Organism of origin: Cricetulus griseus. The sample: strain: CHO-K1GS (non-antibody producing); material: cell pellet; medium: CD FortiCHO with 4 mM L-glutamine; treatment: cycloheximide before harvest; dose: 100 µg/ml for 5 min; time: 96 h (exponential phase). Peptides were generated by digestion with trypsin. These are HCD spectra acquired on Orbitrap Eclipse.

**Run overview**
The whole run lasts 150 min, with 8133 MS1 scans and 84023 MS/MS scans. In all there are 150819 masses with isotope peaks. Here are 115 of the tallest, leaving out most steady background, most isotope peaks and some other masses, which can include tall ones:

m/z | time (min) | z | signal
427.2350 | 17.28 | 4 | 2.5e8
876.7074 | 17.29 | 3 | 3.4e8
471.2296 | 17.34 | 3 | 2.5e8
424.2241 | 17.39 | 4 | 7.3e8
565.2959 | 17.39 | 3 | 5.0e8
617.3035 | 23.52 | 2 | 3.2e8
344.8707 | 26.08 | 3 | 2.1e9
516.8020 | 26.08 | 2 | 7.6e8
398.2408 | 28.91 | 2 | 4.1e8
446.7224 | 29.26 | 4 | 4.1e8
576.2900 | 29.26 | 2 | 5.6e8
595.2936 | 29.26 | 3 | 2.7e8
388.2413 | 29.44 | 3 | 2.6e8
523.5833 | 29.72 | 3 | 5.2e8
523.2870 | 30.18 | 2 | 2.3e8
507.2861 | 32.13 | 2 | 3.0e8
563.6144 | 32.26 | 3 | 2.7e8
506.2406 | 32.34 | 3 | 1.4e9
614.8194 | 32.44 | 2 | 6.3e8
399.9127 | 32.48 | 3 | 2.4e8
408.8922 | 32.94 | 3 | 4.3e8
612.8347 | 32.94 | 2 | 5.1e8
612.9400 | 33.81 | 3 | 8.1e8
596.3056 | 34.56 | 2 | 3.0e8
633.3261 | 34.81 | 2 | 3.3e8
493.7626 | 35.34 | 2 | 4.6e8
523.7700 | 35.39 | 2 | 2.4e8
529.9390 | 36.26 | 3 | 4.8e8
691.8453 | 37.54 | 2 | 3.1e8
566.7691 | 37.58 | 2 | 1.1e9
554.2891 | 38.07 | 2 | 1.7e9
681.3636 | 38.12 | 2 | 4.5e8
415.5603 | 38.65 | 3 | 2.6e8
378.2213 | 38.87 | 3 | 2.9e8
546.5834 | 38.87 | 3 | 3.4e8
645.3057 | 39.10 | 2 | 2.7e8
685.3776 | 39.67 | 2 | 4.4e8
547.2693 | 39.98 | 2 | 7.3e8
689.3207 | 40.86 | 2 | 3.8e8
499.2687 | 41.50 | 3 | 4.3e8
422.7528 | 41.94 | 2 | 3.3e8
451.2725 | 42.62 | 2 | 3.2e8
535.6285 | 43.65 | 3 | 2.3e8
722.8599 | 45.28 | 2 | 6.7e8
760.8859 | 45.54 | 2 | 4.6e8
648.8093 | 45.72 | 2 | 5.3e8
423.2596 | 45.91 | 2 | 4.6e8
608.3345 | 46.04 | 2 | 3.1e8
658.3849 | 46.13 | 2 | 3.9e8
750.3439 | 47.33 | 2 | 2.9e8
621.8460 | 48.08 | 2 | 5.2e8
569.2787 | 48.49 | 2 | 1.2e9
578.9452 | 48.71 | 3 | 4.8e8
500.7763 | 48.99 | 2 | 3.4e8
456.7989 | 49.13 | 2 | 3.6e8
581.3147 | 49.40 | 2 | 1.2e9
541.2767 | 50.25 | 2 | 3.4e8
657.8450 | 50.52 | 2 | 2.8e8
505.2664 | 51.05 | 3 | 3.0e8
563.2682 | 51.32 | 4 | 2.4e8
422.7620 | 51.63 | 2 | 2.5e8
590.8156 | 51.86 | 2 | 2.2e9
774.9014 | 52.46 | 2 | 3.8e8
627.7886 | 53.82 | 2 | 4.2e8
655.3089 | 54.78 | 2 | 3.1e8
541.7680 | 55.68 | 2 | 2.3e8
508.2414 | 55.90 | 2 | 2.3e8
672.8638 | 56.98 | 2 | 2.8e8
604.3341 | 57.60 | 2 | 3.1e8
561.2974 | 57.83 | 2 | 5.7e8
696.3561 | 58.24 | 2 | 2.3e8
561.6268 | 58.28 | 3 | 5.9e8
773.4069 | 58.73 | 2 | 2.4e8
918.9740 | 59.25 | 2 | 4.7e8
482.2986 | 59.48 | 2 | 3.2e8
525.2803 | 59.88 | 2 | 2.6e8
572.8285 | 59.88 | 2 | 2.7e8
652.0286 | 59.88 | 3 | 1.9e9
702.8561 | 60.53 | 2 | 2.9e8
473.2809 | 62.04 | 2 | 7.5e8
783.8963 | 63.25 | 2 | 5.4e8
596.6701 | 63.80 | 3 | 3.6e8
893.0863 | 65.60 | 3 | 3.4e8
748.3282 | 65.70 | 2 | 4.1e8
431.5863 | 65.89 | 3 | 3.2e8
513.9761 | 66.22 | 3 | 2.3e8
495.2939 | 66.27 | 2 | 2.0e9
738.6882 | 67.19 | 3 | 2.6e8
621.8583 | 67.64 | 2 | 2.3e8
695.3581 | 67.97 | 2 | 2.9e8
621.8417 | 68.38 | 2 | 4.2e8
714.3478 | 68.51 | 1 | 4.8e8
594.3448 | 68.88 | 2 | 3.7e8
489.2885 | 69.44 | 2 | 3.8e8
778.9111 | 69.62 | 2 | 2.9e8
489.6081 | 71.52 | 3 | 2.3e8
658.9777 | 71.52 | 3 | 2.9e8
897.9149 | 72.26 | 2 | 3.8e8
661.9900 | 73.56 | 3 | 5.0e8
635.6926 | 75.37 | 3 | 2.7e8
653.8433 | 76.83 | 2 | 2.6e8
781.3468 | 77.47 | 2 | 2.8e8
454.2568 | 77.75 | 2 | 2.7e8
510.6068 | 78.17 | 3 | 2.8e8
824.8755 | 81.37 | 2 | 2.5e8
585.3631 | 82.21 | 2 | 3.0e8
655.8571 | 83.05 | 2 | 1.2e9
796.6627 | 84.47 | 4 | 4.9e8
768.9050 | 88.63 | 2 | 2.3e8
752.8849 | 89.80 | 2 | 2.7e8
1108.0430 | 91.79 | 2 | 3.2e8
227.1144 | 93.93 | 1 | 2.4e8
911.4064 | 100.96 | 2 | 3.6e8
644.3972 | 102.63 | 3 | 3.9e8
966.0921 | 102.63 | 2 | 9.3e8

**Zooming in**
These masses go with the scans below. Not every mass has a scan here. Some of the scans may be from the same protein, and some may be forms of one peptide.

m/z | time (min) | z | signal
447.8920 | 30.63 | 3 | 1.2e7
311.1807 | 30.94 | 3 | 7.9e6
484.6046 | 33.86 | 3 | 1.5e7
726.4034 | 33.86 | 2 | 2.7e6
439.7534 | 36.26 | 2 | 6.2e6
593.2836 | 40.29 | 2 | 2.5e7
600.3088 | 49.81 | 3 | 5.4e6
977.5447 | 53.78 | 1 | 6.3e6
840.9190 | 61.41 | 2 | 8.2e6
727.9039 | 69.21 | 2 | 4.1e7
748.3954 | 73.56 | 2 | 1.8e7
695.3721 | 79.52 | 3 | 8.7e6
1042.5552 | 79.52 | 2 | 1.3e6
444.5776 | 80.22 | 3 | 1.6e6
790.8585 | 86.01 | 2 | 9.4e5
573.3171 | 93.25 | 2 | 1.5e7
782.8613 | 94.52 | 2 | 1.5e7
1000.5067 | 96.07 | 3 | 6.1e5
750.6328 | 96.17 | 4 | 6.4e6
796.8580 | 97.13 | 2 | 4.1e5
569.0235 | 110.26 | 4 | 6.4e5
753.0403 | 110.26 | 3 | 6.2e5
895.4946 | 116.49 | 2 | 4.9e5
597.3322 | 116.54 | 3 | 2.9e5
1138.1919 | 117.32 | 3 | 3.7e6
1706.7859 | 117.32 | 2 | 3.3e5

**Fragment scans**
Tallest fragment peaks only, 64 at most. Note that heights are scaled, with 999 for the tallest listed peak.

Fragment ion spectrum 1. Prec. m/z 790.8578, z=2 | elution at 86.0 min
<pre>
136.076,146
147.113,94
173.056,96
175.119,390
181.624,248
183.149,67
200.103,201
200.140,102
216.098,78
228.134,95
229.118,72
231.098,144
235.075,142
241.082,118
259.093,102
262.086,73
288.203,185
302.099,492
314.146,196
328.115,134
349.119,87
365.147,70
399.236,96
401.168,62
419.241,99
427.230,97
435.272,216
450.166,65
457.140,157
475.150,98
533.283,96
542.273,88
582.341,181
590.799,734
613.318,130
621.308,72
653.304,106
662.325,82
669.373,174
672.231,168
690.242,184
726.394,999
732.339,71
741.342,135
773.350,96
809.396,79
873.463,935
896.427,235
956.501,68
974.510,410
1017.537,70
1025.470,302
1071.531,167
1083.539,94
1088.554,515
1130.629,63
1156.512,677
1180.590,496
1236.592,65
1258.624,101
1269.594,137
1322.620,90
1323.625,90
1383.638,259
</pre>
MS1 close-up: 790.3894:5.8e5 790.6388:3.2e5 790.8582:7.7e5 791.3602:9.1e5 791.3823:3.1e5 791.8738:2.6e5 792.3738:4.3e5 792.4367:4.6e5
Interpreted peaks:
| m/z | ion |
|---|---|
| 175.119 | y1 |
| 288.203 | y2 |
| 435.272 | y3 |
| 582.341 | y4 |
| 669.373 | y5 |
| 726.394 | y6 |
| 873.463 | y7 |
| 974.510 | y8 |
| 1088.554 | y9 |
| 1322.620 | y11 |
| 259.093 | b2 |
| 956.501 | y8-H2O |
| 1071.531 | y9-NH3 |
| 1258.624 | y11-CH4SO |
| 653.304 | y11-NH3++ |
| 241.082 | b2-H2O |
| 328.115 | b3-H2O |
| 475.150 | b4-H2O |
| 690.242 | b6-H2O |
| 231.098 | a2 |
| 216.098 | int NT |
| 235.075 | int SM[Oxidation] |
| 262.086 | int M[Oxidation]N |
| 349.119 | int SM[Oxidation]N |
| 450.166 | int SM[Oxidation]NT |
| 1323.625 | y11 13C |
Best match: EESM[Oxidation]NTFGSFFLR
Reliability: 99%
Other candidates: none in contention
Protein: Leucine-rich PPR motif-containing protein, mitochondrial (Lrpprc, G3GV47)

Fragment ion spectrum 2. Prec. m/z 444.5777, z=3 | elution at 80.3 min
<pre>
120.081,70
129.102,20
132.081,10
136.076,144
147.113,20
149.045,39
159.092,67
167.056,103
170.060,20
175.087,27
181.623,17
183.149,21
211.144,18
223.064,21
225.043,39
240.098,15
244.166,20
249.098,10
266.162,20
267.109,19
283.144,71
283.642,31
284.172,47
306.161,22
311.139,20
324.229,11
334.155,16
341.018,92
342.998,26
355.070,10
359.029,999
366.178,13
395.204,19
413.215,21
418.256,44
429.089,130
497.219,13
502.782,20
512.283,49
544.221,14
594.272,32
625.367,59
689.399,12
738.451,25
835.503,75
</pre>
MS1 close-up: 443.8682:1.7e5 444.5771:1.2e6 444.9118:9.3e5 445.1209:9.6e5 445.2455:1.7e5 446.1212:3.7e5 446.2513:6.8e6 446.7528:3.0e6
Interpreted peaks:
| m/z | ion |
|---|---|
| 147.113 | y1 |
| 284.172 | y2 |
| 413.215 | y3 |
| 512.283 | y4 |
| 625.367 | y5 |
| 738.451 | y6 |
| 835.503 | y7 |
| 418.256 | y7++ |
| 311.139 | b2 |
| 497.219 | b3 |
| 594.272 | b4 |
| 129.102 | y1-H2O |
| 266.162 | y2-H2O |
| 395.204 | y3-H2O |
| 502.782 | y8-NH3++ |
| 283.144 | a2 |
| 324.229 | int PLL |
| 366.178 | int VEH |
| 689.399 | int PLLVEH |
| 120.081 | Imm-F |
| 136.076 | Imm-Y |
| 159.092 | Imm-W |
Best match: YFWPLLVEHK
Reliability: 99%
Other candidates: none in contention
Protein: Leucine-rich PPR motif-containing protein, mitochondrial (Lrpprc, G3GV47)

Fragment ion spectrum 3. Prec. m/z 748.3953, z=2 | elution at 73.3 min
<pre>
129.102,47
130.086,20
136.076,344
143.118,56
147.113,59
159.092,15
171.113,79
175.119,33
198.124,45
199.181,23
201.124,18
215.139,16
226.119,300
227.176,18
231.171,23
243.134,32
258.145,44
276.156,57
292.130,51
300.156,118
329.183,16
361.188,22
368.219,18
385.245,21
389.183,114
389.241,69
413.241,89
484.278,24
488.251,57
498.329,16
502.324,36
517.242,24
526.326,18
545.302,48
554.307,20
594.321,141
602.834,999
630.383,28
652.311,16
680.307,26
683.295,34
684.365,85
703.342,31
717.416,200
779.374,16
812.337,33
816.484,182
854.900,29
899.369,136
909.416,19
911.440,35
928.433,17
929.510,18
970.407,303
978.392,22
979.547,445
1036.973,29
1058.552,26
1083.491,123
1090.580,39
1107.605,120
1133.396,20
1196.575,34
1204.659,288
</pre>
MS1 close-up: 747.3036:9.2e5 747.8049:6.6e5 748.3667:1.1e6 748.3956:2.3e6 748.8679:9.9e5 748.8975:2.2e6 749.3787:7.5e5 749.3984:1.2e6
Interpreted peaks:
| m/z | ion |
|---|---|
| 147.113 | y1 |
| 276.156 | y2 |
| 389.241 | y3 |
| 502.324 | y4 |
| 630.383 | y5 |
| 717.416 | y6 |
| 816.484 | y7 |
| 979.547 | y8 |
| 1107.605 | y9 |
| 554.307 | y9++ |
| 1204.659 | y10 |
| 602.834 | y10++ |
| 684.365 | y11++ |
| 292.130 | b3 |
| 389.183 | b4 |
| 517.242 | b5 |
| 680.307 | b6 |
| 779.374 | b7 |
| 129.102 | y1-H2O |
| 130.086 | y1-NH3 |
| 258.145 | y2-H2O |
| 1090.580 | y9-NH3 |
| 545.302 | y9-H2O++ |
| 594.321 | y10-NH3++ |
| 361.188 | a4 |
| 652.311 | a6 |
| 198.124 | int PQ-CO |
| 199.181 | int IL-CO |
| 215.139 | int LE-CO |
| 226.119 | int PQ |
| 227.176 | int IL |
| 243.134 | int LE |
| 329.183 | int SQI |
| 484.278 | int QILE |
| 488.251 | int PQYV |
| 703.342 | int PQYVSQ |
| 136.076 | Imm-Y |
Best match: AGYPQYVSQILEK
Reliability: 99%
Other candidates: none in contention
Protein: Leucine-rich PPR motif-containing protein, mitochondrial (Lrpprc, G3GV47)

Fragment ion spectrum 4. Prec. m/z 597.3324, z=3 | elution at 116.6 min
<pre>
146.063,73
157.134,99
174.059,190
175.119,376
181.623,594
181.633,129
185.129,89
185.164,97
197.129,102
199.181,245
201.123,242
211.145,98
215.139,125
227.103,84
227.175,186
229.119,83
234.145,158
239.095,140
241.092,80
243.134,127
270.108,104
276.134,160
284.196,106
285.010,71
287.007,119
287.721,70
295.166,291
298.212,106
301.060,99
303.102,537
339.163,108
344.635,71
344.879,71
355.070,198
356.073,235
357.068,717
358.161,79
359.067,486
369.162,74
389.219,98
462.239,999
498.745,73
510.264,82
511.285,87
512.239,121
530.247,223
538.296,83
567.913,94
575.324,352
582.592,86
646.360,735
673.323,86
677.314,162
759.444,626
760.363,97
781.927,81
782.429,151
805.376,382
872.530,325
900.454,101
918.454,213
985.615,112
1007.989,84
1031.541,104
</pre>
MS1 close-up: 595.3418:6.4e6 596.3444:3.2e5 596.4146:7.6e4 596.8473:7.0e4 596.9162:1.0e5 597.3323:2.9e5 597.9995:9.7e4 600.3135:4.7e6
Interpreted peaks:
| m/z | ion |
|---|---|
| 234.145 | y2 |
| 462.239 | y4 |
| 575.324 | y5 |
| 646.360 | y6 |
| 759.444 | y7 |
| 872.530 | y8 |
| 985.615 | y9 |
| 243.134 | b2 |
| 358.161 | b3 |
| 530.247 | b5 |
| 677.314 | b6 |
| 805.376 | b7 |
| 918.454 | b8 |
| 1031.541 | b9 |
| 512.239 | b5-H2O |
| 900.454 | b8-H2O |
| 215.139 | a2 |
| 298.212 | int LLA |
| 389.219 | int FQI |
Best match: LEDTAFQILLALPMSK
Reliability: 99%
Other candidates: none in contention
Protein: Leucine-rich PPR motif-containing protein, mitochondrial (Lrpprc, G3GV47)

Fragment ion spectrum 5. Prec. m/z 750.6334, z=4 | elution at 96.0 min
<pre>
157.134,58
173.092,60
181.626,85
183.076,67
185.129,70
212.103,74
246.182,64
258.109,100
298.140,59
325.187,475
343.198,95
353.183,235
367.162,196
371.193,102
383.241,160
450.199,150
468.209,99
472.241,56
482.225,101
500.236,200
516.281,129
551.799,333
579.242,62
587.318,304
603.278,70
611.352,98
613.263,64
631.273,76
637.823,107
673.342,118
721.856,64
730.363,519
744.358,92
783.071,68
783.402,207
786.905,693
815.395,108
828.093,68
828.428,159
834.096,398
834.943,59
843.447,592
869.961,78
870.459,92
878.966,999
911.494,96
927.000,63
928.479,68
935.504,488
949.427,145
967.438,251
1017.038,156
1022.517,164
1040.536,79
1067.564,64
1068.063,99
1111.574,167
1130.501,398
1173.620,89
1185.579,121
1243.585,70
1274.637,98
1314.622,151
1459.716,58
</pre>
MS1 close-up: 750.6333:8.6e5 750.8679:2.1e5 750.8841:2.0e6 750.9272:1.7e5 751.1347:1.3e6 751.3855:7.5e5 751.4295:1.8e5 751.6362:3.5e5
Interpreted peaks:
| m/z | ion |
|---|---|
| 246.182 | y2 |
| 383.241 | y3 |
| 611.352 | y5 |
| 783.402 | y7 |
| 911.494 | y8 |
| 1040.536 | y9 |
| 1111.574 | y10 |
| 1274.637 | y11 |
| 637.823 | y11++ |
| 673.342 | y12++ |
| 1459.716 | y13 |
| 730.363 | y13++ |
| 786.905 | y14++ |
| 843.447 | y15++ |
| 878.966 | y16++ |
| 935.504 | y17++ |
| 1017.038 | y18++ |
| 1067.564 | y19++ |
| 834.096 | y23+++ |
| 258.109 | b3 |
| 371.193 | b4 |
| 500.236 | b5 |
| 967.438 | b10 |
| 1130.501 | b11 |
| 1243.585 | b12 |
| 1314.622 | b13 |
| 721.856 | y13-NH3++ |
| 869.961 | y16-H2O++ |
| 870.459 | y16-NH3++ |
| 927.000 | y17-NH3++ |
| 183.076 | b2-H2O |
| 353.183 | b4-H2O |
| 482.225 | b5-H2O |
| 949.427 | b10-H2O |
| 173.092 | a2 |
| 343.198 | a4 |
| 472.241 | a5 |
| 157.134 | int LA-CO |
| 185.129 | int LA |
| 367.162 | int PGPD |
| 468.209 | int PGPDT |
| 631.273 | int PGPDTY |
| 1068.063 | y19++ 13C |
Best match: EAGIEPGPDTYLALLNAYAEKGDIDHVK
Reliability: 99%
Other candidates: none in contention
Protein: Leucine-rich PPR motif-containing protein, mitochondrial (Lrpprc, G3GV47)

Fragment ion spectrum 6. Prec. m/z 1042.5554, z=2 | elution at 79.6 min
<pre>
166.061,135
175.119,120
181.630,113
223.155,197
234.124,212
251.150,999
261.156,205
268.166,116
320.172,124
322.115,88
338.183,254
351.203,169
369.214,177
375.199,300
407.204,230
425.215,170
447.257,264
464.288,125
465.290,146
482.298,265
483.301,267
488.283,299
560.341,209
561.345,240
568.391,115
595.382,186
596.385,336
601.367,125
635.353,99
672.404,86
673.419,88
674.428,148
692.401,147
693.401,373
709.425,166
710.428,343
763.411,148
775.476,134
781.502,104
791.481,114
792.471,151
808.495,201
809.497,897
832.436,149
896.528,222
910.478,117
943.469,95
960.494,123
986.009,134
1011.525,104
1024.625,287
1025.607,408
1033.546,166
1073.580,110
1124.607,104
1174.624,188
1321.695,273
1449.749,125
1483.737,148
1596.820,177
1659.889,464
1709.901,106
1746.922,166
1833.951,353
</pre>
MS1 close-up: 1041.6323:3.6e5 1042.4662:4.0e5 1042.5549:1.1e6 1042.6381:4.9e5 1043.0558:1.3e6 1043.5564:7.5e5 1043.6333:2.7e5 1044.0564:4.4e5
Interpreted peaks:
| m/z | ion |
|---|---|
| 261.156 | y2 |
| 375.199 | y3 |
| 488.283 | y4 |
| 601.367 | y5 |
| 672.404 | y6 |
| 832.436 | y7 |
| 960.494 | y8 |
| 1073.580 | y9 |
| 1174.624 | y10 |
| 1321.695 | y11 |
| 1449.749 | y12 |
| 1659.889 | y14 |
| 1746.922 | y15 |
| 1833.951 | y16 |
| 986.009 | y17++ |
| 251.150 | b2 |
| 338.183 | b3 |
| 425.215 | b4 |
| 635.353 | b6 |
| 763.411 | b7 |
| 910.478 | b8 |
| 1011.525 | b9 |
| 1124.607 | b10 |
| 1483.737 | b13 |
| 1596.820 | b14 |
| 1709.901 | b15 |
| 943.469 | y8-NH3 |
| 320.172 | b3-H2O |
| 407.204 | b4-H2O |
| 223.155 | a2 |
| 1033.546 | p-H2O++ |
Best match: LHSSPLQFTLQC[Carbamidomethyl]ALLNNK
Reliability: 99%
Other candidates: none in contention
Protein: Leucine-rich PPR motif-containing protein, mitochondrial (Lrpprc, G3GV47)

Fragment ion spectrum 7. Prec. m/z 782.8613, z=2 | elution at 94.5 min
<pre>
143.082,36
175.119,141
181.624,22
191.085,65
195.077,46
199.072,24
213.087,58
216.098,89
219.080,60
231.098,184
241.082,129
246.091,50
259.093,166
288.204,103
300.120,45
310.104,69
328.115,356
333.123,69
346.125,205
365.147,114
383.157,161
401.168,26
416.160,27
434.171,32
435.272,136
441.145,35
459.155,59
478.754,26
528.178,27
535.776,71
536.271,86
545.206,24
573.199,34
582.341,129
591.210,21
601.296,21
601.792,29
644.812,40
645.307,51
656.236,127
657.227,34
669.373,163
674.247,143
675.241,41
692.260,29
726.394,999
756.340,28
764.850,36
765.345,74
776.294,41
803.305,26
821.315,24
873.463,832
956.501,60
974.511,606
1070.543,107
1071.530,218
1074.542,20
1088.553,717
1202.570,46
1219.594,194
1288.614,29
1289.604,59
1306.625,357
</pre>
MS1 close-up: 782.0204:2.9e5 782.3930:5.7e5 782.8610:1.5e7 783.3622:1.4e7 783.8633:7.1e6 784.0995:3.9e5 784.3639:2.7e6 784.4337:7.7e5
Relative to scan 1, this peptide measures about 15.99 Da lighter. The peaks in common include that scan's y2, y3, y4, y5, y6, y7, y8 and y9. Moved by the same mass: scan 1's y11 to 1306.625.
Interpreted peaks:
| m/z | ion |
|---|---|
| 175.119 | y1 |
| 288.204 | y2 |
| 435.272 | y3 |
| 582.341 | y4 |
| 669.373 | y5 |
| 726.394 | y6 |
| 873.463 | y7 |
| 974.511 | y8 |
| 1088.553 | y9 |
| 1219.594 | y10 |
| 1306.625 | y11 |
| 259.093 | b2 |
| 346.125 | b3 |
| 591.210 | b5 |
| 692.260 | b6 |
| 956.501 | y8-H2O |
| 478.754 | y8-H2O++ |
| 1070.543 | y9-H2O |
| 1071.530 | y9-NH3 |
| 535.776 | y9-H2O++ |
| 536.271 | y9-NH3++ |
| 1202.570 | y10-NH3 |
| 601.296 | y10-H2O++ |
| 601.792 | y10-NH3++ |
| 1288.614 | y11-H2O |
| 1289.604 | y11-NH3 |
| 644.812 | y11-H2O++ |
| 645.307 | y11-NH3++ |
| 241.082 | b2-H2O |
| 328.115 | b3-H2O |
| 459.155 | b4-H2O |
| 573.199 | b5-H2O |
| 674.247 | b6-H2O |
| 821.315 | b7-H2O |
| 231.098 | a2 |
| 191.085 | int SM-CO |
| 216.098 | int NT |
| 219.080 | int SM |
| 246.091 | int MN |
| 333.123 | int SMN |
| 434.171 | int SMNT |
Best match: EESMNTFGSFFLR
Reliability: 99%
Other candidates: none in contention
Protein: Leucine-rich PPR motif-containing protein, mitochondrial (Lrpprc, G3GV47)

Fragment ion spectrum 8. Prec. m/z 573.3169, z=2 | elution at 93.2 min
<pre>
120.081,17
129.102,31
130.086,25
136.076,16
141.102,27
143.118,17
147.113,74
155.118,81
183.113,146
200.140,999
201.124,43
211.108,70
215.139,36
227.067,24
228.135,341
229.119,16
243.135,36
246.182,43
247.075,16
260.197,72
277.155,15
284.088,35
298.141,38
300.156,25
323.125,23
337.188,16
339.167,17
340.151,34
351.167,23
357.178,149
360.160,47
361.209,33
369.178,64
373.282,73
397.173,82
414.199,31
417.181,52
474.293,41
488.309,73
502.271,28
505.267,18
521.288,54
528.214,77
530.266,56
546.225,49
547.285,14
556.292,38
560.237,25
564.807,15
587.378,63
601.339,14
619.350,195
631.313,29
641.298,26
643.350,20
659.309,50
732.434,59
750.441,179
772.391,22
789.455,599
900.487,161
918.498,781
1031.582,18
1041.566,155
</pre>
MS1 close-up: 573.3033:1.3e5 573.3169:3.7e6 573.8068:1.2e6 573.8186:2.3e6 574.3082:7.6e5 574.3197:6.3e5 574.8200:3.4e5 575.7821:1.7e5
Interpreted peaks:
| m/z | ion |
|---|---|
| 147.113 | y1 |
| 260.197 | y2 |
| 373.282 | y3 |
| 488.309 | y4 |
| 619.350 | y5 |
| 732.434 | y6 |
| 789.455 | y7 |
| 918.498 | y8 |
| 1031.582 | y9 |
| 228.135 | b2 |
| 357.178 | b3 |
| 414.199 | b4 |
| 129.102 | y1-H2O |
| 130.086 | y1-NH3 |
| 601.339 | y5-H2O |
| 900.487 | y8-H2O |
| 211.108 | b2-NH3 |
| 339.167 | b3-H2O |
| 340.151 | b3-NH3 |
| 397.173 | b4-NH3 |
| 641.298 | b6-NH3 |
| 200.140 | a2 |
| 564.807 | p-NH3++ |
| 201.124 | int DI-CO |
| 215.139 | int LE-CO |
| 229.119 | int DI |
| 243.135 | int LE |
| 247.075 | int MD |
| 300.156 | int LEG |
| 360.160 | int IMD |
| 417.181 | int GIMD |
Best match: NLEGIMDILK
Reliability: 99%
Other candidates: none in contention
Protein: Leucine-rich PPR motif-containing protein, mitochondrial (Lrpprc, G3GV47)

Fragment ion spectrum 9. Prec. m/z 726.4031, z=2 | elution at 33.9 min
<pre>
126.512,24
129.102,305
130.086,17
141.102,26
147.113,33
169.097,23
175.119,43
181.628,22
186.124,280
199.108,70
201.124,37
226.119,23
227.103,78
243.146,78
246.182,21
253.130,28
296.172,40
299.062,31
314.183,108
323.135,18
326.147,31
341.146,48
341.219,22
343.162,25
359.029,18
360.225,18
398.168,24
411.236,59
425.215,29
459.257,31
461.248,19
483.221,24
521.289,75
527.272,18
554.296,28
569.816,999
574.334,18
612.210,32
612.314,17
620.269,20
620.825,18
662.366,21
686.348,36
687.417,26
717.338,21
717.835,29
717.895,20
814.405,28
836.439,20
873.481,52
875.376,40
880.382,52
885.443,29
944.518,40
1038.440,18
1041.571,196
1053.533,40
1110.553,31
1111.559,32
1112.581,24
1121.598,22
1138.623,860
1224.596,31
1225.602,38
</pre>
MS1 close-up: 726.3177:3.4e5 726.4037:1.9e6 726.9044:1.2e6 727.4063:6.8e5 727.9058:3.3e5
Interpreted peaks:
| m/z | ion |
|---|---|
| 175.119 | y1 |
| 461.248 | y4 |
| 574.334 | y5 |
| 687.417 | y6 |
| 873.481 | y8 |
| 944.518 | y9 |
| 1041.571 | y10 |
| 521.289 | y10++ |
| 1138.623 | y11 |
| 569.816 | y11++ |
| 314.183 | b4 |
| 411.236 | b5 |
| 1121.598 | y11-NH3 |
| 296.172 | b4-H2O |
| 717.895 | p-NH3++ |
| 141.102 | int PA-CO |
| 169.097 | int PA |
| 186.124 | int GK |
| 201.124 | int LS |
| 226.119 | int PAG |
| 243.146 | int GGK |
Best match: AGGKPPAGELLSQAR
Reliability: 99%
Other candidates: none in contention
Protein: Leucine-rich PPR motif-containing protein, mitochondrial (Lrpprc, G3GV47)

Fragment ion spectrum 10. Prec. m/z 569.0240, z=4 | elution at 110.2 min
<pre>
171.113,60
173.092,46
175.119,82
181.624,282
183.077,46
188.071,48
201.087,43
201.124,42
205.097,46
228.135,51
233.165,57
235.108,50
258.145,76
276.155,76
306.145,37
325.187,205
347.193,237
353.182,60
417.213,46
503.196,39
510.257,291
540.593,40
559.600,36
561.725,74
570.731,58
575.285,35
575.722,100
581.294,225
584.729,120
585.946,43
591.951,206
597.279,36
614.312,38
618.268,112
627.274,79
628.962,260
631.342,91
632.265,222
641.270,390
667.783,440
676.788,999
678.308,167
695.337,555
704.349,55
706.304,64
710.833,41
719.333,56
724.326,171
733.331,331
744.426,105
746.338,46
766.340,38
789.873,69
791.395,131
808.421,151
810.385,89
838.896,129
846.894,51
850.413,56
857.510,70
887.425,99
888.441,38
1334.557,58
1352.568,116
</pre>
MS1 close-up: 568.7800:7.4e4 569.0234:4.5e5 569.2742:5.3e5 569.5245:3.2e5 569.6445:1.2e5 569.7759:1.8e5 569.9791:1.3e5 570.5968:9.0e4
Interpreted peaks:
| m/z | ion |
|---|---|
| 276.155 | y2 |
| 347.193 | y3 |
| 510.257 | y4 |
| 581.294 | y5 |
| 695.337 | y6 |
| 808.421 | y7 |
| 810.385 | y14++ |
| 838.896 | y15++ |
| 887.425 | y16++ |
| 201.087 | b2 |
| 1352.568 | b13 |
| 258.145 | y2-H2O |
| 678.308 | y6-NH3 |
| 791.395 | y7-NH3 |
| 183.077 | b2-H2O |
| 353.182 | b4-H2O |
| 1334.557 | b13-H2O |
| 173.092 | a2 |
| 306.145 | int AYA |
Best match: EAGIEPGPDTYLALLNAYAEK and a calcium ion in place of two protons (+37.947 Da), position not fixed by the fragments
Reliability: 90%
Other candidates: none in contention
Protein: Leucine-rich PPR motif-containing protein, mitochondrial (Lrpprc, G3GV47)

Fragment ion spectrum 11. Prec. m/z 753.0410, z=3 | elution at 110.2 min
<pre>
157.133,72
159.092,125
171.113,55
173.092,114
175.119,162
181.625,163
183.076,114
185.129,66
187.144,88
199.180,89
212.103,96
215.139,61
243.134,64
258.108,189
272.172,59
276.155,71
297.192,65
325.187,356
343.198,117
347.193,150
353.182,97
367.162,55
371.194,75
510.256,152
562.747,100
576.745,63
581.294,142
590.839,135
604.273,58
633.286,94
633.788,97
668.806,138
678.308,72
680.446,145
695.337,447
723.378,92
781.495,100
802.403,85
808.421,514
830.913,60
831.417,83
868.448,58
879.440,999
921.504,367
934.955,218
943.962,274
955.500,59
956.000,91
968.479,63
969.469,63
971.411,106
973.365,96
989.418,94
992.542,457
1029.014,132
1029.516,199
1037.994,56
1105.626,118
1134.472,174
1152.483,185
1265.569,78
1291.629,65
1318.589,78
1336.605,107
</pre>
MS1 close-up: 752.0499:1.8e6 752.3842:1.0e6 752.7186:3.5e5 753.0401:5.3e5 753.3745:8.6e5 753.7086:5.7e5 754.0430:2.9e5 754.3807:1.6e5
Relative to scan 10, the neutral mass is about 15.97 Da lighter. The peaks in common include scan 10's y2, y3, y4, y5, y6 and y7. Moved by the same mass, divided by the ion's charge: that scan's b13 to 1336.605, y14++ to 802.403, y15++ to 830.913, y16++ to 879.440.
Interpreted peaks:
| m/z | ion |
|---|---|
| 276.155 | y2 |
| 347.193 | y3 |
| 510.256 | y4 |
| 581.294 | y5 |
| 695.337 | y6 |
| 808.421 | y7 |
| 921.504 | y8 |
| 992.542 | y9 |
| 1105.626 | y10 |
| 802.403 | y14++ |
| 830.913 | y15++ |
| 879.440 | y16++ |
| 943.962 | y17++ |
| 1029.014 | y19++ |
| 258.108 | b3 |
| 371.194 | b4 |
| 989.418 | b10 |
| 1152.483 | b11 |
| 1265.569 | b12 |
| 1336.605 | b13 |
| 678.308 | y6-NH3 |
| 934.955 | y17-H2O++ |
| 183.076 | b2-H2O |
| 353.182 | b4-H2O |
| 971.411 | b10-H2O |
| 1134.472 | b11-H2O |
| 1318.589 | b13-H2O |
| 173.092 | a2 |
| 343.198 | a4 |
| 157.133 | int LA-CO |
| 171.113 | int GI |
| 185.129 | int LA |
| 215.139 | int IE-CO |
| 243.134 | int IE |
| 831.417 | y15++ 13C |
| 1029.516 | y19++ 13C |
Best match: EAGIEPGPDTYLALLNAYAEK and a sodium ion in place of a proton (+21.982 Da), position not fixed by the fragments
Reliability: 90%
Other candidates: none in contention
Protein: Leucine-rich PPR motif-containing protein, mitochondrial (Lrpprc, G3GV47)

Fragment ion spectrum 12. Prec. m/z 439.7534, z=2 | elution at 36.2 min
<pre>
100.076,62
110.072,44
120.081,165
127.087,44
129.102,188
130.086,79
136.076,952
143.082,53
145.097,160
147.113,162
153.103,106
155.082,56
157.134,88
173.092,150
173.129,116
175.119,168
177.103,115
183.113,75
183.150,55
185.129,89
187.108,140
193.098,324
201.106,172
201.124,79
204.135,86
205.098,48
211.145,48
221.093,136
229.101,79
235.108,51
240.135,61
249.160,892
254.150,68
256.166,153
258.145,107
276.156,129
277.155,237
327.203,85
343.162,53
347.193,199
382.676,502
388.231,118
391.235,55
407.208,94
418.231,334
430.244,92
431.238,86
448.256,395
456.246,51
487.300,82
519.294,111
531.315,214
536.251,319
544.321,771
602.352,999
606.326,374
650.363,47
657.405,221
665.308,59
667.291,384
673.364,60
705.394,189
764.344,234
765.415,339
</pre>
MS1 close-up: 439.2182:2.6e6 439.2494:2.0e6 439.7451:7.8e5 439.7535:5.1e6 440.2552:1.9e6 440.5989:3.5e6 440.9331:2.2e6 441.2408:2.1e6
Interpreted peaks:
| m/z | ion |
|---|---|
| 147.113 | y1 |
| 276.156 | y2 |
| 347.193 | y3 |
| 418.231 | y4 |
| 531.315 | y5 |
| 602.352 | y6 |
| 765.415 | y7 |
| 277.155 | b2 |
| 129.102 | y1-H2O |
| 130.086 | y1-NH3 |
| 258.145 | y2-H2O |
| 201.106 | y4-NH3++ |
| 249.160 | a2 |
| 431.238 | p-NH3++ |
| 143.082 | int AA |
| 157.134 | int AI-CO |
| 185.129 | int AI |
| 235.108 | int YA |
| 256.166 | int AIA |
| 327.203 | int AIAA |
| 136.076 | Imm-Y |
Best match: LYAIAAEK
Reliability: 99%
Other candidates: none in contention
Protein: Leucine-rich PPR motif-containing protein, mitochondrial (Lrpprc, G3GV47)

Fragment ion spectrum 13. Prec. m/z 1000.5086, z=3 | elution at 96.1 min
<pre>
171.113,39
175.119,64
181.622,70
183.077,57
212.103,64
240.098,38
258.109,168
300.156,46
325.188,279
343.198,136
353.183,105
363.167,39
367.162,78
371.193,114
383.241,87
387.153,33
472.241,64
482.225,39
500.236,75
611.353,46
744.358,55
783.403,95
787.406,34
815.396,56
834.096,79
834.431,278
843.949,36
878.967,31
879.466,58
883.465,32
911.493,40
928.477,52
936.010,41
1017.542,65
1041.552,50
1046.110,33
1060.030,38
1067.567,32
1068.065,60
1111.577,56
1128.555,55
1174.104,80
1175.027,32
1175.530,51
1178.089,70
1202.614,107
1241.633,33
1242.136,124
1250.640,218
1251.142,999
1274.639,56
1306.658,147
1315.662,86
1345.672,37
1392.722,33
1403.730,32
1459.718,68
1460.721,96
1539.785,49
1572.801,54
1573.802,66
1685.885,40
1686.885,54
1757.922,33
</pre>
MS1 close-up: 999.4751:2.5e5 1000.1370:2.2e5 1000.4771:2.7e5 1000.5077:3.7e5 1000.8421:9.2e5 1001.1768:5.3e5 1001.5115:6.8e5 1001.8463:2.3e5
The same neutral mass as scan 5, at another charge and at about the same time. Shared peaks include scan 5's y5, y7, y8, y10, y11, y13, y16++ and y19++.
Interpreted peaks:
| m/z | ion |
|---|---|
| 383.241 | y3 |
| 611.353 | y5 |
| 783.403 | y7 |
| 911.493 | y8 |
| 1111.577 | y10 |
| 1274.639 | y11 |
| 1345.672 | y12 |
| 1459.718 | y13 |
| 1572.801 | y14 |
| 1685.885 | y15 |
| 878.967 | y16++ |
| 1067.567 | y19++ |
| 1250.640 | y23++ |
| 258.109 | b3 |
| 371.193 | b4 |
| 500.236 | b5 |
| 1241.633 | y23-H2O++ |
| 1242.136 | y23-NH3++ |
| 1306.658 | y24-NH3++ |
| 183.077 | b2-H2O |
| 240.098 | b3-H2O |
| 353.183 | b4-H2O |
| 482.225 | b5-H2O |
| 1128.555 | b22-H2O++ |
| 343.198 | a4 |
| 472.241 | a5 |
| 300.156 | int GIE |
| 367.162 | int PGPD |
| 879.466 | y16++ 13C |
| 1068.065 | y19++ 13C |
| 1460.721 | y13 13C |
| 1573.802 | y14 13C |
| 1686.885 | y15 13C |
Best match: EAGIEPGPDTYLALLNAYAEKGDIDHVK
Reliability: 99%
Other candidates: none in contention
Protein: Leucine-rich PPR motif-containing protein, mitochondrial (Lrpprc, G3GV47)

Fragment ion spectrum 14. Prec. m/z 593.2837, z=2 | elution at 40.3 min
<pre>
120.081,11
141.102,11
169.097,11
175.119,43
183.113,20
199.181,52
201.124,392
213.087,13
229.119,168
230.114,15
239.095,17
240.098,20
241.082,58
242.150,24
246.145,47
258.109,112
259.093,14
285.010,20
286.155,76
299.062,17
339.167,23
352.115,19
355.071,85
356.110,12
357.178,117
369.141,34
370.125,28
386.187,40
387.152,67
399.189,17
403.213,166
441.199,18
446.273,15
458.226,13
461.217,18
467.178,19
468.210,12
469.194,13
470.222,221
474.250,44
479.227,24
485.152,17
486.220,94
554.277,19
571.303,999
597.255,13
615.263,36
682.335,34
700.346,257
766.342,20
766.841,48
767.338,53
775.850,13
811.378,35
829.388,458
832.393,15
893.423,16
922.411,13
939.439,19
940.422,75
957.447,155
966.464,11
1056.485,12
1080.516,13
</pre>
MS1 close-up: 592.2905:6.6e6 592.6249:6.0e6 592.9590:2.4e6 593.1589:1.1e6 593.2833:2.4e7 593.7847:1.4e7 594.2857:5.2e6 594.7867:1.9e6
Interpreted peaks:
| m/z | ion |
|---|---|
| 175.119 | y1 |
| 403.213 | y3 |
| 474.250 | y4 |
| 571.303 | y5 |
| 286.155 | y5++ |
| 700.346 | y6 |
| 829.388 | y7 |
| 957.447 | y8 |
| 479.227 | y8++ |
| 229.119 | b2 |
| 357.178 | b3 |
| 486.220 | b4 |
| 615.263 | b5 |
| 386.187 | y3-NH3 |
| 554.277 | y5-NH3 |
| 682.335 | y6-H2O |
| 811.378 | y7-H2O |
| 939.439 | y8-H2O |
| 940.422 | y8-NH3 |
| 470.222 | y8-H2O++ |
| 339.167 | b3-H2O |
| 468.210 | b4-H2O |
| 469.194 | b4-NH3 |
| 597.255 | b5-H2O |
| 201.124 | a2 |
| 458.226 | a4 |
| 141.102 | int PA-CO |
| 169.097 | int PA |
| 230.114 | int QE-CO |
| 240.098 | int QE-H2O |
| 241.082 | int EE-H2O |
| 242.150 | int LQ |
| 258.109 | int QE |
| 259.093 | int EE |
| 369.141 | int QEE-H2O |
| 387.152 | int QEE |
Best match: DLQEEPAPMR
Reliability: 99%
Other candidates: none in contention
Protein: Leucine-rich PPR motif-containing protein, mitochondrial (Lrpprc, G3GV47)

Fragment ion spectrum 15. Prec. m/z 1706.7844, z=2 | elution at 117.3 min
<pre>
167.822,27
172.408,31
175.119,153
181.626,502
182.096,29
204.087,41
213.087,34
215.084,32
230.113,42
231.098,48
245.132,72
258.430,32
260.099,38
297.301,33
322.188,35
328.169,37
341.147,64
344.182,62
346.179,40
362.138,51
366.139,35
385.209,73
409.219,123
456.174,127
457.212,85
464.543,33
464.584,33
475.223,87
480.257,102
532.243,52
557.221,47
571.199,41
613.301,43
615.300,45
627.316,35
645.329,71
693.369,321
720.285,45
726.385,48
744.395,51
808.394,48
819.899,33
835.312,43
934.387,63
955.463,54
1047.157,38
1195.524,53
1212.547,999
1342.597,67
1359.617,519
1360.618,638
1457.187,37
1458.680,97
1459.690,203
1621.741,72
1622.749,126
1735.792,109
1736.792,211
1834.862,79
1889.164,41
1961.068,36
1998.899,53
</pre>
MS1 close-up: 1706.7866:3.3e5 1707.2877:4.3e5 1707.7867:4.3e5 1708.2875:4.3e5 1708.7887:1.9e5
Interpreted peaks:
| m/z | ion |
|---|---|
| 175.119 | y1 |
| 322.188 | y2 |
| 409.219 | y3 |
| 480.257 | y4 |
| 693.369 | y6 |
| 808.394 | y7 |
| 955.463 | y8 |
| 1212.547 | y10 |
| 1359.617 | y11 |
| 1458.680 | y12 |
| 1621.741 | y13 |
| 1735.792 | y14 |
| 1834.862 | y15 |
| 245.132 | b2 |
| 346.179 | b3 |
| 475.223 | b4 |
| 645.329 | b6 |
| 744.395 | b7 |
| 1195.524 | y10-NH3 |
| 1342.597 | y11-NH3 |
| 328.169 | b3-H2O |
| 457.212 | b4-H2O |
| 627.316 | b6-H2O |
| 726.385 | b7-H2O |
| 213.087 | int DP |
| 231.098 | int TE |
| 341.147 | int PDQ |
| 344.182 | int TEL |
| 362.138 | int MTE |
| 385.209 | int LGVD |
| 456.174 | int DPDQ |
| 557.221 | int PDQDT |
| 720.285 | int PDQDTY |
| 1360.618 | y11 13C |
| 1622.749 | y13 13C |
| 1736.792 | y14 13C |
Best match: IMTELGVDPDQDTYVNYVFPC[Carbamidomethyl]FDNVASFR
Reliability: 98%
Other candidates: none in contention
Protein: Leucine-rich PPR motif-containing protein, mitochondrial (Lrpprc, G3GV47)

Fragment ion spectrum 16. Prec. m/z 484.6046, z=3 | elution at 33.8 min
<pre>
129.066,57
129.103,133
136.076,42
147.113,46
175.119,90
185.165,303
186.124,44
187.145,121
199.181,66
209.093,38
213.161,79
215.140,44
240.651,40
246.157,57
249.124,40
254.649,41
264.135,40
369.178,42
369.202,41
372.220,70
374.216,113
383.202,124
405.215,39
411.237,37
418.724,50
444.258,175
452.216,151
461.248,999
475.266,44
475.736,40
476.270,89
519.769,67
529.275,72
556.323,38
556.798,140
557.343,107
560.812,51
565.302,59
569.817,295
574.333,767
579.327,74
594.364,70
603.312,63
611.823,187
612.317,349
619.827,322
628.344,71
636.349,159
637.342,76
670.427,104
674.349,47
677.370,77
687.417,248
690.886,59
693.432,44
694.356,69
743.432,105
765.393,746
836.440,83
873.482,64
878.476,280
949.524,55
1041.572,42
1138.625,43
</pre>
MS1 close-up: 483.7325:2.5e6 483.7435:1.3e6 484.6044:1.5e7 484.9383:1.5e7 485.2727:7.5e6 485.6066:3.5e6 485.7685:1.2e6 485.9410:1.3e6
Same neutral mass as scan 9, at another charge and at about the same time. Shared peaks include scan 9's y1, y4, y5, y6, y8, y10, y11 and y11++.
Interpreted peaks:
| m/z | ion |
|---|---|
| 175.119 | y1 |
| 246.157 | y2 |
| 374.216 | y3 |
| 461.248 | y4 |
| 574.333 | y5 |
| 687.417 | y6 |
| 873.482 | y8 |
| 1041.572 | y10 |
| 1138.625 | y11 |
| 569.817 | y11++ |
| 690.886 | y14++ |
| 129.066 | b2 |
| 411.237 | b5 |
| 254.649 | b6++ |
| 579.327 | b7 |
| 636.349 | b8 |
| 765.393 | b9 |
| 383.202 | b9++ |
| 878.476 | b10 |
| 556.323 | y5-H2O |
| 560.812 | y11-H2O++ |
| 186.124 | int GK |
| 452.216 | int PPAGE |
| 565.302 | int PPAGEL |
Best match: AGGKPPAGELLSQAR
Reliability: 99%
Other candidates: none in contention
Protein: Leucine-rich PPR motif-containing protein, mitochondrial (Lrpprc, G3GV47)

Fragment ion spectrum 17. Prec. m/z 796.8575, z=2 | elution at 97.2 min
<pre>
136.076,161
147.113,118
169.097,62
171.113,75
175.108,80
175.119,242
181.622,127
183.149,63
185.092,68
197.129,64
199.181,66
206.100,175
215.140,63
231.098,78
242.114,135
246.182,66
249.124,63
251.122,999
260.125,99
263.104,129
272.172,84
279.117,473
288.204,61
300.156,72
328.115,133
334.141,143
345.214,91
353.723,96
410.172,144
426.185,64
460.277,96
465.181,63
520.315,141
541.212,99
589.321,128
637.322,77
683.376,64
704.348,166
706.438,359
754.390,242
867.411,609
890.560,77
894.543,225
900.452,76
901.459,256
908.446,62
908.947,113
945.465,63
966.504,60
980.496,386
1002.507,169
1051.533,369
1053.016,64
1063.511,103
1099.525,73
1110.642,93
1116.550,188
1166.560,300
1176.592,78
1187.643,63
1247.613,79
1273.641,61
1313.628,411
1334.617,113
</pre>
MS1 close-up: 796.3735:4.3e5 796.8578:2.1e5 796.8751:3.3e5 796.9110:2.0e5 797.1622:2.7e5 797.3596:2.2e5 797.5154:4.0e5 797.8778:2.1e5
Against scan 7, this peptide measures about 27.99 Da heavier. Shared peaks include scan 7's y1 and y2. Moved by the same mass: scan 7's y6 to 754.390, y7 to 901.459, y8 to 1002.507, y9 to 1116.550, y11 to 1334.617.
Interpreted peaks:
| m/z | ion |
|---|---|
| 175.119 | y1 |
| 288.204 | y2 |
| 754.390 | y6 |
| 901.459 | y7 |
| 1002.507 | y8 |
| 1116.550 | y9 |
| 1334.617 | y11 |
| 1099.525 | y9-NH3 |
| 328.115 | b3-H2O |
| 231.098 | a2 |
Best match: EESMNTFGS[Formyl]FFLR
Reliability: 85%
Other candidates: none in contention
Protein: Leucine-rich PPR motif-containing protein, mitochondrial (Lrpprc, G3GV47)

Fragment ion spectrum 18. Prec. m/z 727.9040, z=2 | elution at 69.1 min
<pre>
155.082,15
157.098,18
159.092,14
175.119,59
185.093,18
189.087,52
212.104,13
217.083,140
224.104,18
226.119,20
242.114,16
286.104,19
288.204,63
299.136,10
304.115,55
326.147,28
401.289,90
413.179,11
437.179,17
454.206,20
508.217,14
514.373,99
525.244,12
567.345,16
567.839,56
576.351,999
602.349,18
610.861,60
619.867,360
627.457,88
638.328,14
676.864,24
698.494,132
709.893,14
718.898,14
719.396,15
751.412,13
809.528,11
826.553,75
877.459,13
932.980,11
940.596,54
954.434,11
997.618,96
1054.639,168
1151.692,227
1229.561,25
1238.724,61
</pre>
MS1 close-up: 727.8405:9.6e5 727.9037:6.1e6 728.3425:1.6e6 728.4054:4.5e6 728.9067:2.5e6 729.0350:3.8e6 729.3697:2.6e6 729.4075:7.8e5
Interpreted peaks:
| m/z | ion |
|---|---|
| 175.119 | y1 |
| 288.204 | y2 |
| 401.289 | y3 |
| 514.373 | y4 |
| 627.457 | y5 |
| 698.494 | y6 |
| 826.553 | y7 |
| 940.596 | y8 |
| 997.618 | y9 |
| 1054.639 | y10 |
| 1151.692 | y11 |
| 576.351 | y11++ |
| 1238.724 | y12 |
| 619.867 | y12++ |
| 217.083 | b2 |
| 304.115 | b3 |
| 809.528 | y7-NH3 |
| 567.839 | y11-NH3++ |
| 610.861 | y12-H2O++ |
| 286.104 | b3-H2O |
| 189.087 | a2 |
| 718.898 | p-H2O++ |
| 719.396 | p-NH3++ |
| 155.082 | int PG |
| 157.098 | int SP-CO |
| 185.093 | int SP |
| 212.104 | int PGG |
| 224.104 | int SPG-H2O |
| 242.114 | int SPG |
| 299.136 | int SPGG |
| 326.147 | int PGGN |
| 454.206 | int PGGNQ |
| 525.244 | int PGGNQA |
Best match: SESPGGNQALLLLR
Reliability: 99%
Other candidates: none in contention
Protein: Leucine-rich PPR motif-containing protein, mitochondrial (Lrpprc, G3GV47)

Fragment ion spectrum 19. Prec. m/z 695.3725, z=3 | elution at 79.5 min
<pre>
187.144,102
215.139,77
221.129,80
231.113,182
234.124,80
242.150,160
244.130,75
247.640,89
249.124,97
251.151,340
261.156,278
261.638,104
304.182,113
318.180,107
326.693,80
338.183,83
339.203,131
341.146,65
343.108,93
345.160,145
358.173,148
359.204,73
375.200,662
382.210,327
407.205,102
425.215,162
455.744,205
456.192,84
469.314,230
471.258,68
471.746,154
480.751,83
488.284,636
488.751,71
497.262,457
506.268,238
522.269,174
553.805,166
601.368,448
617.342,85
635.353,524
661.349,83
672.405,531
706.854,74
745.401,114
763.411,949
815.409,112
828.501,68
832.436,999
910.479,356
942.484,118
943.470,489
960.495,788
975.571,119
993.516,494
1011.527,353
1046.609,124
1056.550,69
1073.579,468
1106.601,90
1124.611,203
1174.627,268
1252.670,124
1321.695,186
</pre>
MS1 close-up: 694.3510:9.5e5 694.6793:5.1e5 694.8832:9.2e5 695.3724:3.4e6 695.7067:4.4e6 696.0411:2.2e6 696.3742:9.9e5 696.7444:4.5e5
Same neutral mass as scan 6, at another charge and at about the same time. Recurring here: that scan's y4, y5, y6, y7, y8, y9, y10 and y11.
Interpreted peaks:
| m/z | ion |
|---|---|
| 261.156 | y2 |
| 375.200 | y3 |
| 488.284 | y4 |
| 601.368 | y5 |
| 672.405 | y6 |
| 832.436 | y7 |
| 960.495 | y8 |
| 480.751 | y8++ |
| 1073.579 | y9 |
| 1174.627 | y10 |
| 1321.695 | y11 |
| 661.349 | y11++ |
| 251.151 | b2 |
| 338.183 | b3 |
| 425.215 | b4 |
| 522.269 | b5 |
| 261.638 | b5++ |
| 635.353 | b6 |
| 318.180 | b6++ |
| 763.411 | b7 |
| 382.210 | b7++ |
| 910.479 | b8 |
| 455.744 | b8++ |
| 1011.527 | b9 |
| 506.268 | b9++ |
| 1124.611 | b10 |
| 1252.670 | b11 |
| 706.854 | b12++ |
| 244.130 | y2-NH3 |
| 358.173 | y3-NH3 |
| 471.258 | y4-NH3 |
| 815.409 | y7-NH3 |
| 943.470 | y8-NH3 |
| 1056.550 | y9-NH3 |
| 407.205 | b4-H2O |
| 617.342 | b6-H2O |
| 745.401 | b7-H2O |
| 993.516 | b9-H2O |
| 497.262 | b9-H2O++ |
| 1106.601 | b10-H2O |
| 553.805 | b10-H2O++ |
| 187.144 | int TL-CO |
| 215.139 | int TL |
| 221.129 | int FT-CO |
| 231.113 | int FT-H2O |
| 242.150 | int LQ |
| 249.124 | int FT |
| 339.203 | int PLQ |
| 345.160 | int C[Carbamidomethyl]AL |
Best match: LHSSPLQFTLQC[Carbamidomethyl]ALLNNK
Reliability: 99%
Other candidates: none in contention
Protein: Leucine-rich PPR motif-containing protein, mitochondrial (Lrpprc, G3GV47)

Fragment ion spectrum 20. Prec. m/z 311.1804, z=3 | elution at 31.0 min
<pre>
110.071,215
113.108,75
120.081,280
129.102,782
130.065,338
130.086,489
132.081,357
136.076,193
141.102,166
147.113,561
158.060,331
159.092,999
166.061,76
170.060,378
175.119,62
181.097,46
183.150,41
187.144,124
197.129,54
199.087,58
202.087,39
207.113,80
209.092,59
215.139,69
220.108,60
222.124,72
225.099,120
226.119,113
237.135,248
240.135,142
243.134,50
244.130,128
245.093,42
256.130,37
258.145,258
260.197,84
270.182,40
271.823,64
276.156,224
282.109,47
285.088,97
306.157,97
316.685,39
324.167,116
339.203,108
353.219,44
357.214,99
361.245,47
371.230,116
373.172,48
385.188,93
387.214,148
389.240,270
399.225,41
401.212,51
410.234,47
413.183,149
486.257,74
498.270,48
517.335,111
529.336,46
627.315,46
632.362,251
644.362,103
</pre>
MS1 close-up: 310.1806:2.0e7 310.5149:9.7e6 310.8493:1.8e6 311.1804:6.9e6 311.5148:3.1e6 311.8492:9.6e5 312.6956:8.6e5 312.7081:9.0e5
Interpreted peaks:
| m/z | ion |
|---|---|
| 147.113 | y1 |
| 276.156 | y2 |
| 389.240 | y3 |
| 517.335 | y4 |
| 632.362 | y5 |
| 316.685 | y5++ |
| 129.102 | y1-H2O |
| 130.086 | y1-NH3 |
| 258.145 | y2-H2O |
| 371.230 | y3-H2O |
| 401.212 | y6-NH3++ |
| 357.214 | int DKL |
| 486.257 | int DKLE |
| 159.092 | Imm-W |
Best match: IWDKLEK
Reliability: 99%
Other candidates: none in contention
Protein: Leucine-rich PPR motif-containing protein, mitochondrial (Lrpprc, G3GV47)

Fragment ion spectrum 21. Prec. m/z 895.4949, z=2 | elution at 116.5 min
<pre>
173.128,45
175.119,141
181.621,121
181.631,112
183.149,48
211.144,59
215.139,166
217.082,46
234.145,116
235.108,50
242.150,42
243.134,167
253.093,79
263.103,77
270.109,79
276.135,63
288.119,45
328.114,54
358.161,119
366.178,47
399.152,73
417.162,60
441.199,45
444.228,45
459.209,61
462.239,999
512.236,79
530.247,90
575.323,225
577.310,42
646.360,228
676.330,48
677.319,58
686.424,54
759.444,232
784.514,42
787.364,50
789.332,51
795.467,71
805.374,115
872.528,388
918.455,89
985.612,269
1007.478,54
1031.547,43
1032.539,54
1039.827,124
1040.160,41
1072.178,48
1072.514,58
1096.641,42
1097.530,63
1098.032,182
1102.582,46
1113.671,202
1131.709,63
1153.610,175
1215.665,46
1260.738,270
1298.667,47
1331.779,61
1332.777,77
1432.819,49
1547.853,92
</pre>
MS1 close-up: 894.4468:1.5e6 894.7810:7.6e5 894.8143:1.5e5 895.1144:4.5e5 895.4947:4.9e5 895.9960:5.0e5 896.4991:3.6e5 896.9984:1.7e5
The same neutral mass as scan 4, in a different charge state and at about the same time. Recurring here: scan 4's b9, y2, y4, y5, y6, y7, y8 and y9.
Interpreted peaks:
| m/z | ion |
|---|---|
| 234.145 | y2 |
| 462.239 | y4 |
| 575.323 | y5 |
| 646.360 | y6 |
| 759.444 | y7 |
| 872.528 | y8 |
| 985.612 | y9 |
| 1113.671 | y10 |
| 1260.738 | y11 |
| 1331.779 | y12 |
| 1432.819 | y13 |
| 1547.853 | y14 |
| 243.134 | b2 |
| 358.161 | b3 |
| 459.209 | b4 |
| 530.247 | b5 |
| 677.319 | b6 |
| 805.374 | b7 |
| 918.455 | b8 |
| 1031.547 | b9 |
| 1215.665 | b11 |
| 444.228 | y4-H2O |
| 1096.641 | y10-NH3 |
| 441.199 | b4-H2O |
| 512.236 | b5-H2O |
| 787.364 | b7-H2O |
| 215.139 | a2 |
| 183.149 | int LP-CO |
| 211.144 | int LP |
| 217.082 | int DT |
| 242.150 | int QI |
| 270.109 | int DTA-H2O |
| 276.135 | int FQ |
| 288.119 | int DTA |
| 417.162 | int EDTA |
| 1332.777 | y12 13C |
Best match: LEDTAFQILLALPMSK
Reliability: 99%
Other candidates: none in contention
Protein: Leucine-rich PPR motif-containing protein, mitochondrial (Lrpprc, G3GV47)

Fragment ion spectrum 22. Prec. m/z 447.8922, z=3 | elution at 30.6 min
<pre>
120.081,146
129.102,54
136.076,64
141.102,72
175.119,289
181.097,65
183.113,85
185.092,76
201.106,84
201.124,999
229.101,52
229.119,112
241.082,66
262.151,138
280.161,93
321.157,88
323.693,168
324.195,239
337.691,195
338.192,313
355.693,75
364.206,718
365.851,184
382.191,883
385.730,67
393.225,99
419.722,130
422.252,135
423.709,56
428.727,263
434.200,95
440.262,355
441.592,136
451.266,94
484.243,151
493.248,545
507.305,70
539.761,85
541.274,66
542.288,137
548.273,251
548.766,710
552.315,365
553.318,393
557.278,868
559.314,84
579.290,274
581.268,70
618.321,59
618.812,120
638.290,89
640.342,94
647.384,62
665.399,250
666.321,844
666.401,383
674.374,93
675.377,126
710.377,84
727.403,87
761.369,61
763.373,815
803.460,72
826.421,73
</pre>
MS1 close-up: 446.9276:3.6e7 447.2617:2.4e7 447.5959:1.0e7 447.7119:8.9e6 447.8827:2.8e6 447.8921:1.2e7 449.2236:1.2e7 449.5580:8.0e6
Compared with scan 14, the neutral mass is about 156.10 Da heavier. The peaks in common include scan 14's b2 and y1. Moved by the same mass, divided by the ion's charge: that scan's y3 to 559.314 (y4 here), y5 to 727.403 (y6 here), y5++ to 364.206 (y6++ here), y8++ to 557.278 (y9++ here).
Interpreted peaks:
| m/z | ion |
|---|---|
| 175.119 | y1 |
| 559.314 | y4 |
| 280.161 | y4++ |
| 727.403 | y6 |
| 364.206 | y6++ |
| 428.727 | y7++ |
| 493.248 | y8++ |
| 557.278 | y9++ |
| 229.119 | b2 |
| 542.288 | y4-NH3 |
| 710.377 | y6-NH3 |
| 355.693 | y6-NH3++ |
| 419.722 | y7-H2O++ |
| 484.243 | y8-H2O++ |
| 548.273 | y9-H2O++ |
| 548.766 | y9-NH3++ |
| 201.124 | a2 |
Best match: DLQEEPAPMRR
Reliability: 99%
Other candidates: none in contention
Protein: Leucine-rich PPR motif-containing protein, mitochondrial (Lrpprc, G3GV47)
Likely also present: RPVSPHLTIYR, charge 3, m/z 446.93; its peaks: b4 440.262, y3 451.266, y4 552.315, y5 665.399, b6 674.374

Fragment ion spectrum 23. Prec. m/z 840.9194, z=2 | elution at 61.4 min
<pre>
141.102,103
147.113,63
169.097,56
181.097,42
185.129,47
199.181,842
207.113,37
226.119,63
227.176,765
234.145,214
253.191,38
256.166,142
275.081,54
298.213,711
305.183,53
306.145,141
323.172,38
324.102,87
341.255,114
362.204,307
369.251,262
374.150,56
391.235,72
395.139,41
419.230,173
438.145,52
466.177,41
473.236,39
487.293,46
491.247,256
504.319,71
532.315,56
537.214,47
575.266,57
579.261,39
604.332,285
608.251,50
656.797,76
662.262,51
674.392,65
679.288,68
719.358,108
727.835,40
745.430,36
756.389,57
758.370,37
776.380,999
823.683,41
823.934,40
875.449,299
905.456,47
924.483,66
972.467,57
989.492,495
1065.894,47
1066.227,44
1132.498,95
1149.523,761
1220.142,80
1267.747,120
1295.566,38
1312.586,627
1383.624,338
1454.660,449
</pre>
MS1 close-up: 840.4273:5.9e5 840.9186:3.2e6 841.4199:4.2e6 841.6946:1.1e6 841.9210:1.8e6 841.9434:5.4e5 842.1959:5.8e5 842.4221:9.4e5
Interpreted peaks:
| m/z | ion |
|---|---|
| 147.113 | y1 |
| 234.145 | y2 |
| 305.183 | y3 |
| 362.204 | y4 |
| 491.247 | y5 |
| 604.332 | y6 |
| 719.358 | y7 |
| 776.380 | y8 |
| 875.449 | y9 |
| 989.492 | y10 |
| 1149.523 | y11 |
| 575.266 | y11++ |
| 1312.586 | y12 |
| 656.797 | y12++ |
| 1383.624 | y13 |
| 1454.660 | y14 |
| 727.835 | y14++ |
| 227.176 | b2 |
| 298.213 | b3 |
| 369.251 | b4 |
| 532.315 | b5 |
| 905.456 | b8 |
| 473.236 | y5-H2O |
| 758.370 | y8-H2O |
| 972.467 | y10-NH3 |
| 1132.498 | y11-NH3 |
| 1295.566 | y12-NH3 |
| 199.181 | a2 |
| 341.255 | a4 |
| 504.319 | a5 |
| 185.129 | int IA |
| 256.166 | int IAA |
| 275.081 | int C[Carbamidomethyl]N |
| 306.145 | int AAY |
| 324.102 | int YC[Carbamidomethyl] |
| 374.150 | int C[Carbamidomethyl]NV |
| 395.139 | int AYC[Carbamidomethyl] |
| 419.230 | int IAAY |
| 438.145 | int YC[Carbamidomethyl]N |
| 466.177 | int AAYC[Carbamidomethyl] |
| 537.214 | int YC[Carbamidomethyl]NV |
Best match: LIAAYC[Carbamidomethyl]NVGDIEGASK
Reliability: 99%
Other candidates: none in contention
Protein: Leucine-rich PPR motif-containing protein, mitochondrial (Lrpprc, G3GV47)

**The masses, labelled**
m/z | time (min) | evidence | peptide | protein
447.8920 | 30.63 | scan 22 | DLQEEPAPMRR | Lrpprc
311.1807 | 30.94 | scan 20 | IWDKLEK | Lrpprc
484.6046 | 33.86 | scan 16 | AGGKPPAGELLSQAR | Lrpprc
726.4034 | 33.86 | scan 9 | AGGKPPAGELLSQAR | Lrpprc
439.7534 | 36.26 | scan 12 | LYAIAAEK | Lrpprc
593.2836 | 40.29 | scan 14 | DLQEEPAPMR | Lrpprc
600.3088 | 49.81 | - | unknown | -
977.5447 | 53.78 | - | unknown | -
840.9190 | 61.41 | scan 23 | LIAAYC[Carbamidomethyl]NVGDIEGASK | Lrpprc
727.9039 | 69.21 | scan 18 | SESPGGNQALLLLR | Lrpprc
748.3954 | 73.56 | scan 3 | AGYPQYVSQILEK | Lrpprc
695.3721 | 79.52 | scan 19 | LHSSPLQFTLQC[Carbamidomethyl]ALLNNK | Lrpprc
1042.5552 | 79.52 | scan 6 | LHSSPLQFTLQC[Carbamidomethyl]ALLNNK | Lrpprc
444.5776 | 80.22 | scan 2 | YFWPLLVEHK | Lrpprc
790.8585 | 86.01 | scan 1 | EESM[Oxidation]NTFGSFFLR | Lrpprc
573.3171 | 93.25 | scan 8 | NLEGIMDILK | Lrpprc
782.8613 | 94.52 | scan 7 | EESMNTFGSFFLR | Lrpprc
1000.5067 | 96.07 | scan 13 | EAGIEPGPDTYLALLNAYAEKGDIDHVK | Lrpprc
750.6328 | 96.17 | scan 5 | EAGIEPGPDTYLALLNAYAEKGDIDHVK | Lrpprc
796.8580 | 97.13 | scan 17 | EESMNTFGS[Formyl]FFLR | Lrpprc
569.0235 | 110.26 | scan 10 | EAGIEPGPDTYLALLNAYAEK plus a calcium ion in place of two protons (+37.947 Da), site not determined | Lrpprc
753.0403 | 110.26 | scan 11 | EAGIEPGPDTYLALLNAYAEK, carrying a sodium ion in place of a proton (+21.982 Da) at an undetermined site | Lrpprc
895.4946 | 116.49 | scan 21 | LEDTAFQILLALPMSK | Lrpprc
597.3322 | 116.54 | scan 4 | LEDTAFQILLALPMSK | Lrpprc
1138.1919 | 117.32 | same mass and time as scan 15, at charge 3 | IMTELGVDPDQDTYVNYVFPC[Carbamidomethyl]FDNVASFR | Lrpprc
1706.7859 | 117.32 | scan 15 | IMTELGVDPDQDTYVNYVFPC[Carbamidomethyl]FDNVASFR | Lrpprc

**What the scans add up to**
- Scans 1, 2, 3, 4, 5, 6, 7, 8, 9, 10, 11, 12, 13, 14, 15, 16, 17, 18, 19, 20, 21, 22 and 23: 16 peptides of Leucine-rich PPR motif-containing protein, mitochondrial (Lrpprc, G3GV47). These scans cover residues 43-65, 67-77, 114-127, 148-154, 202-217, 259-286, 314-326, 349-377, 401-418, 440-449 and 453-491 of its 1392 residues.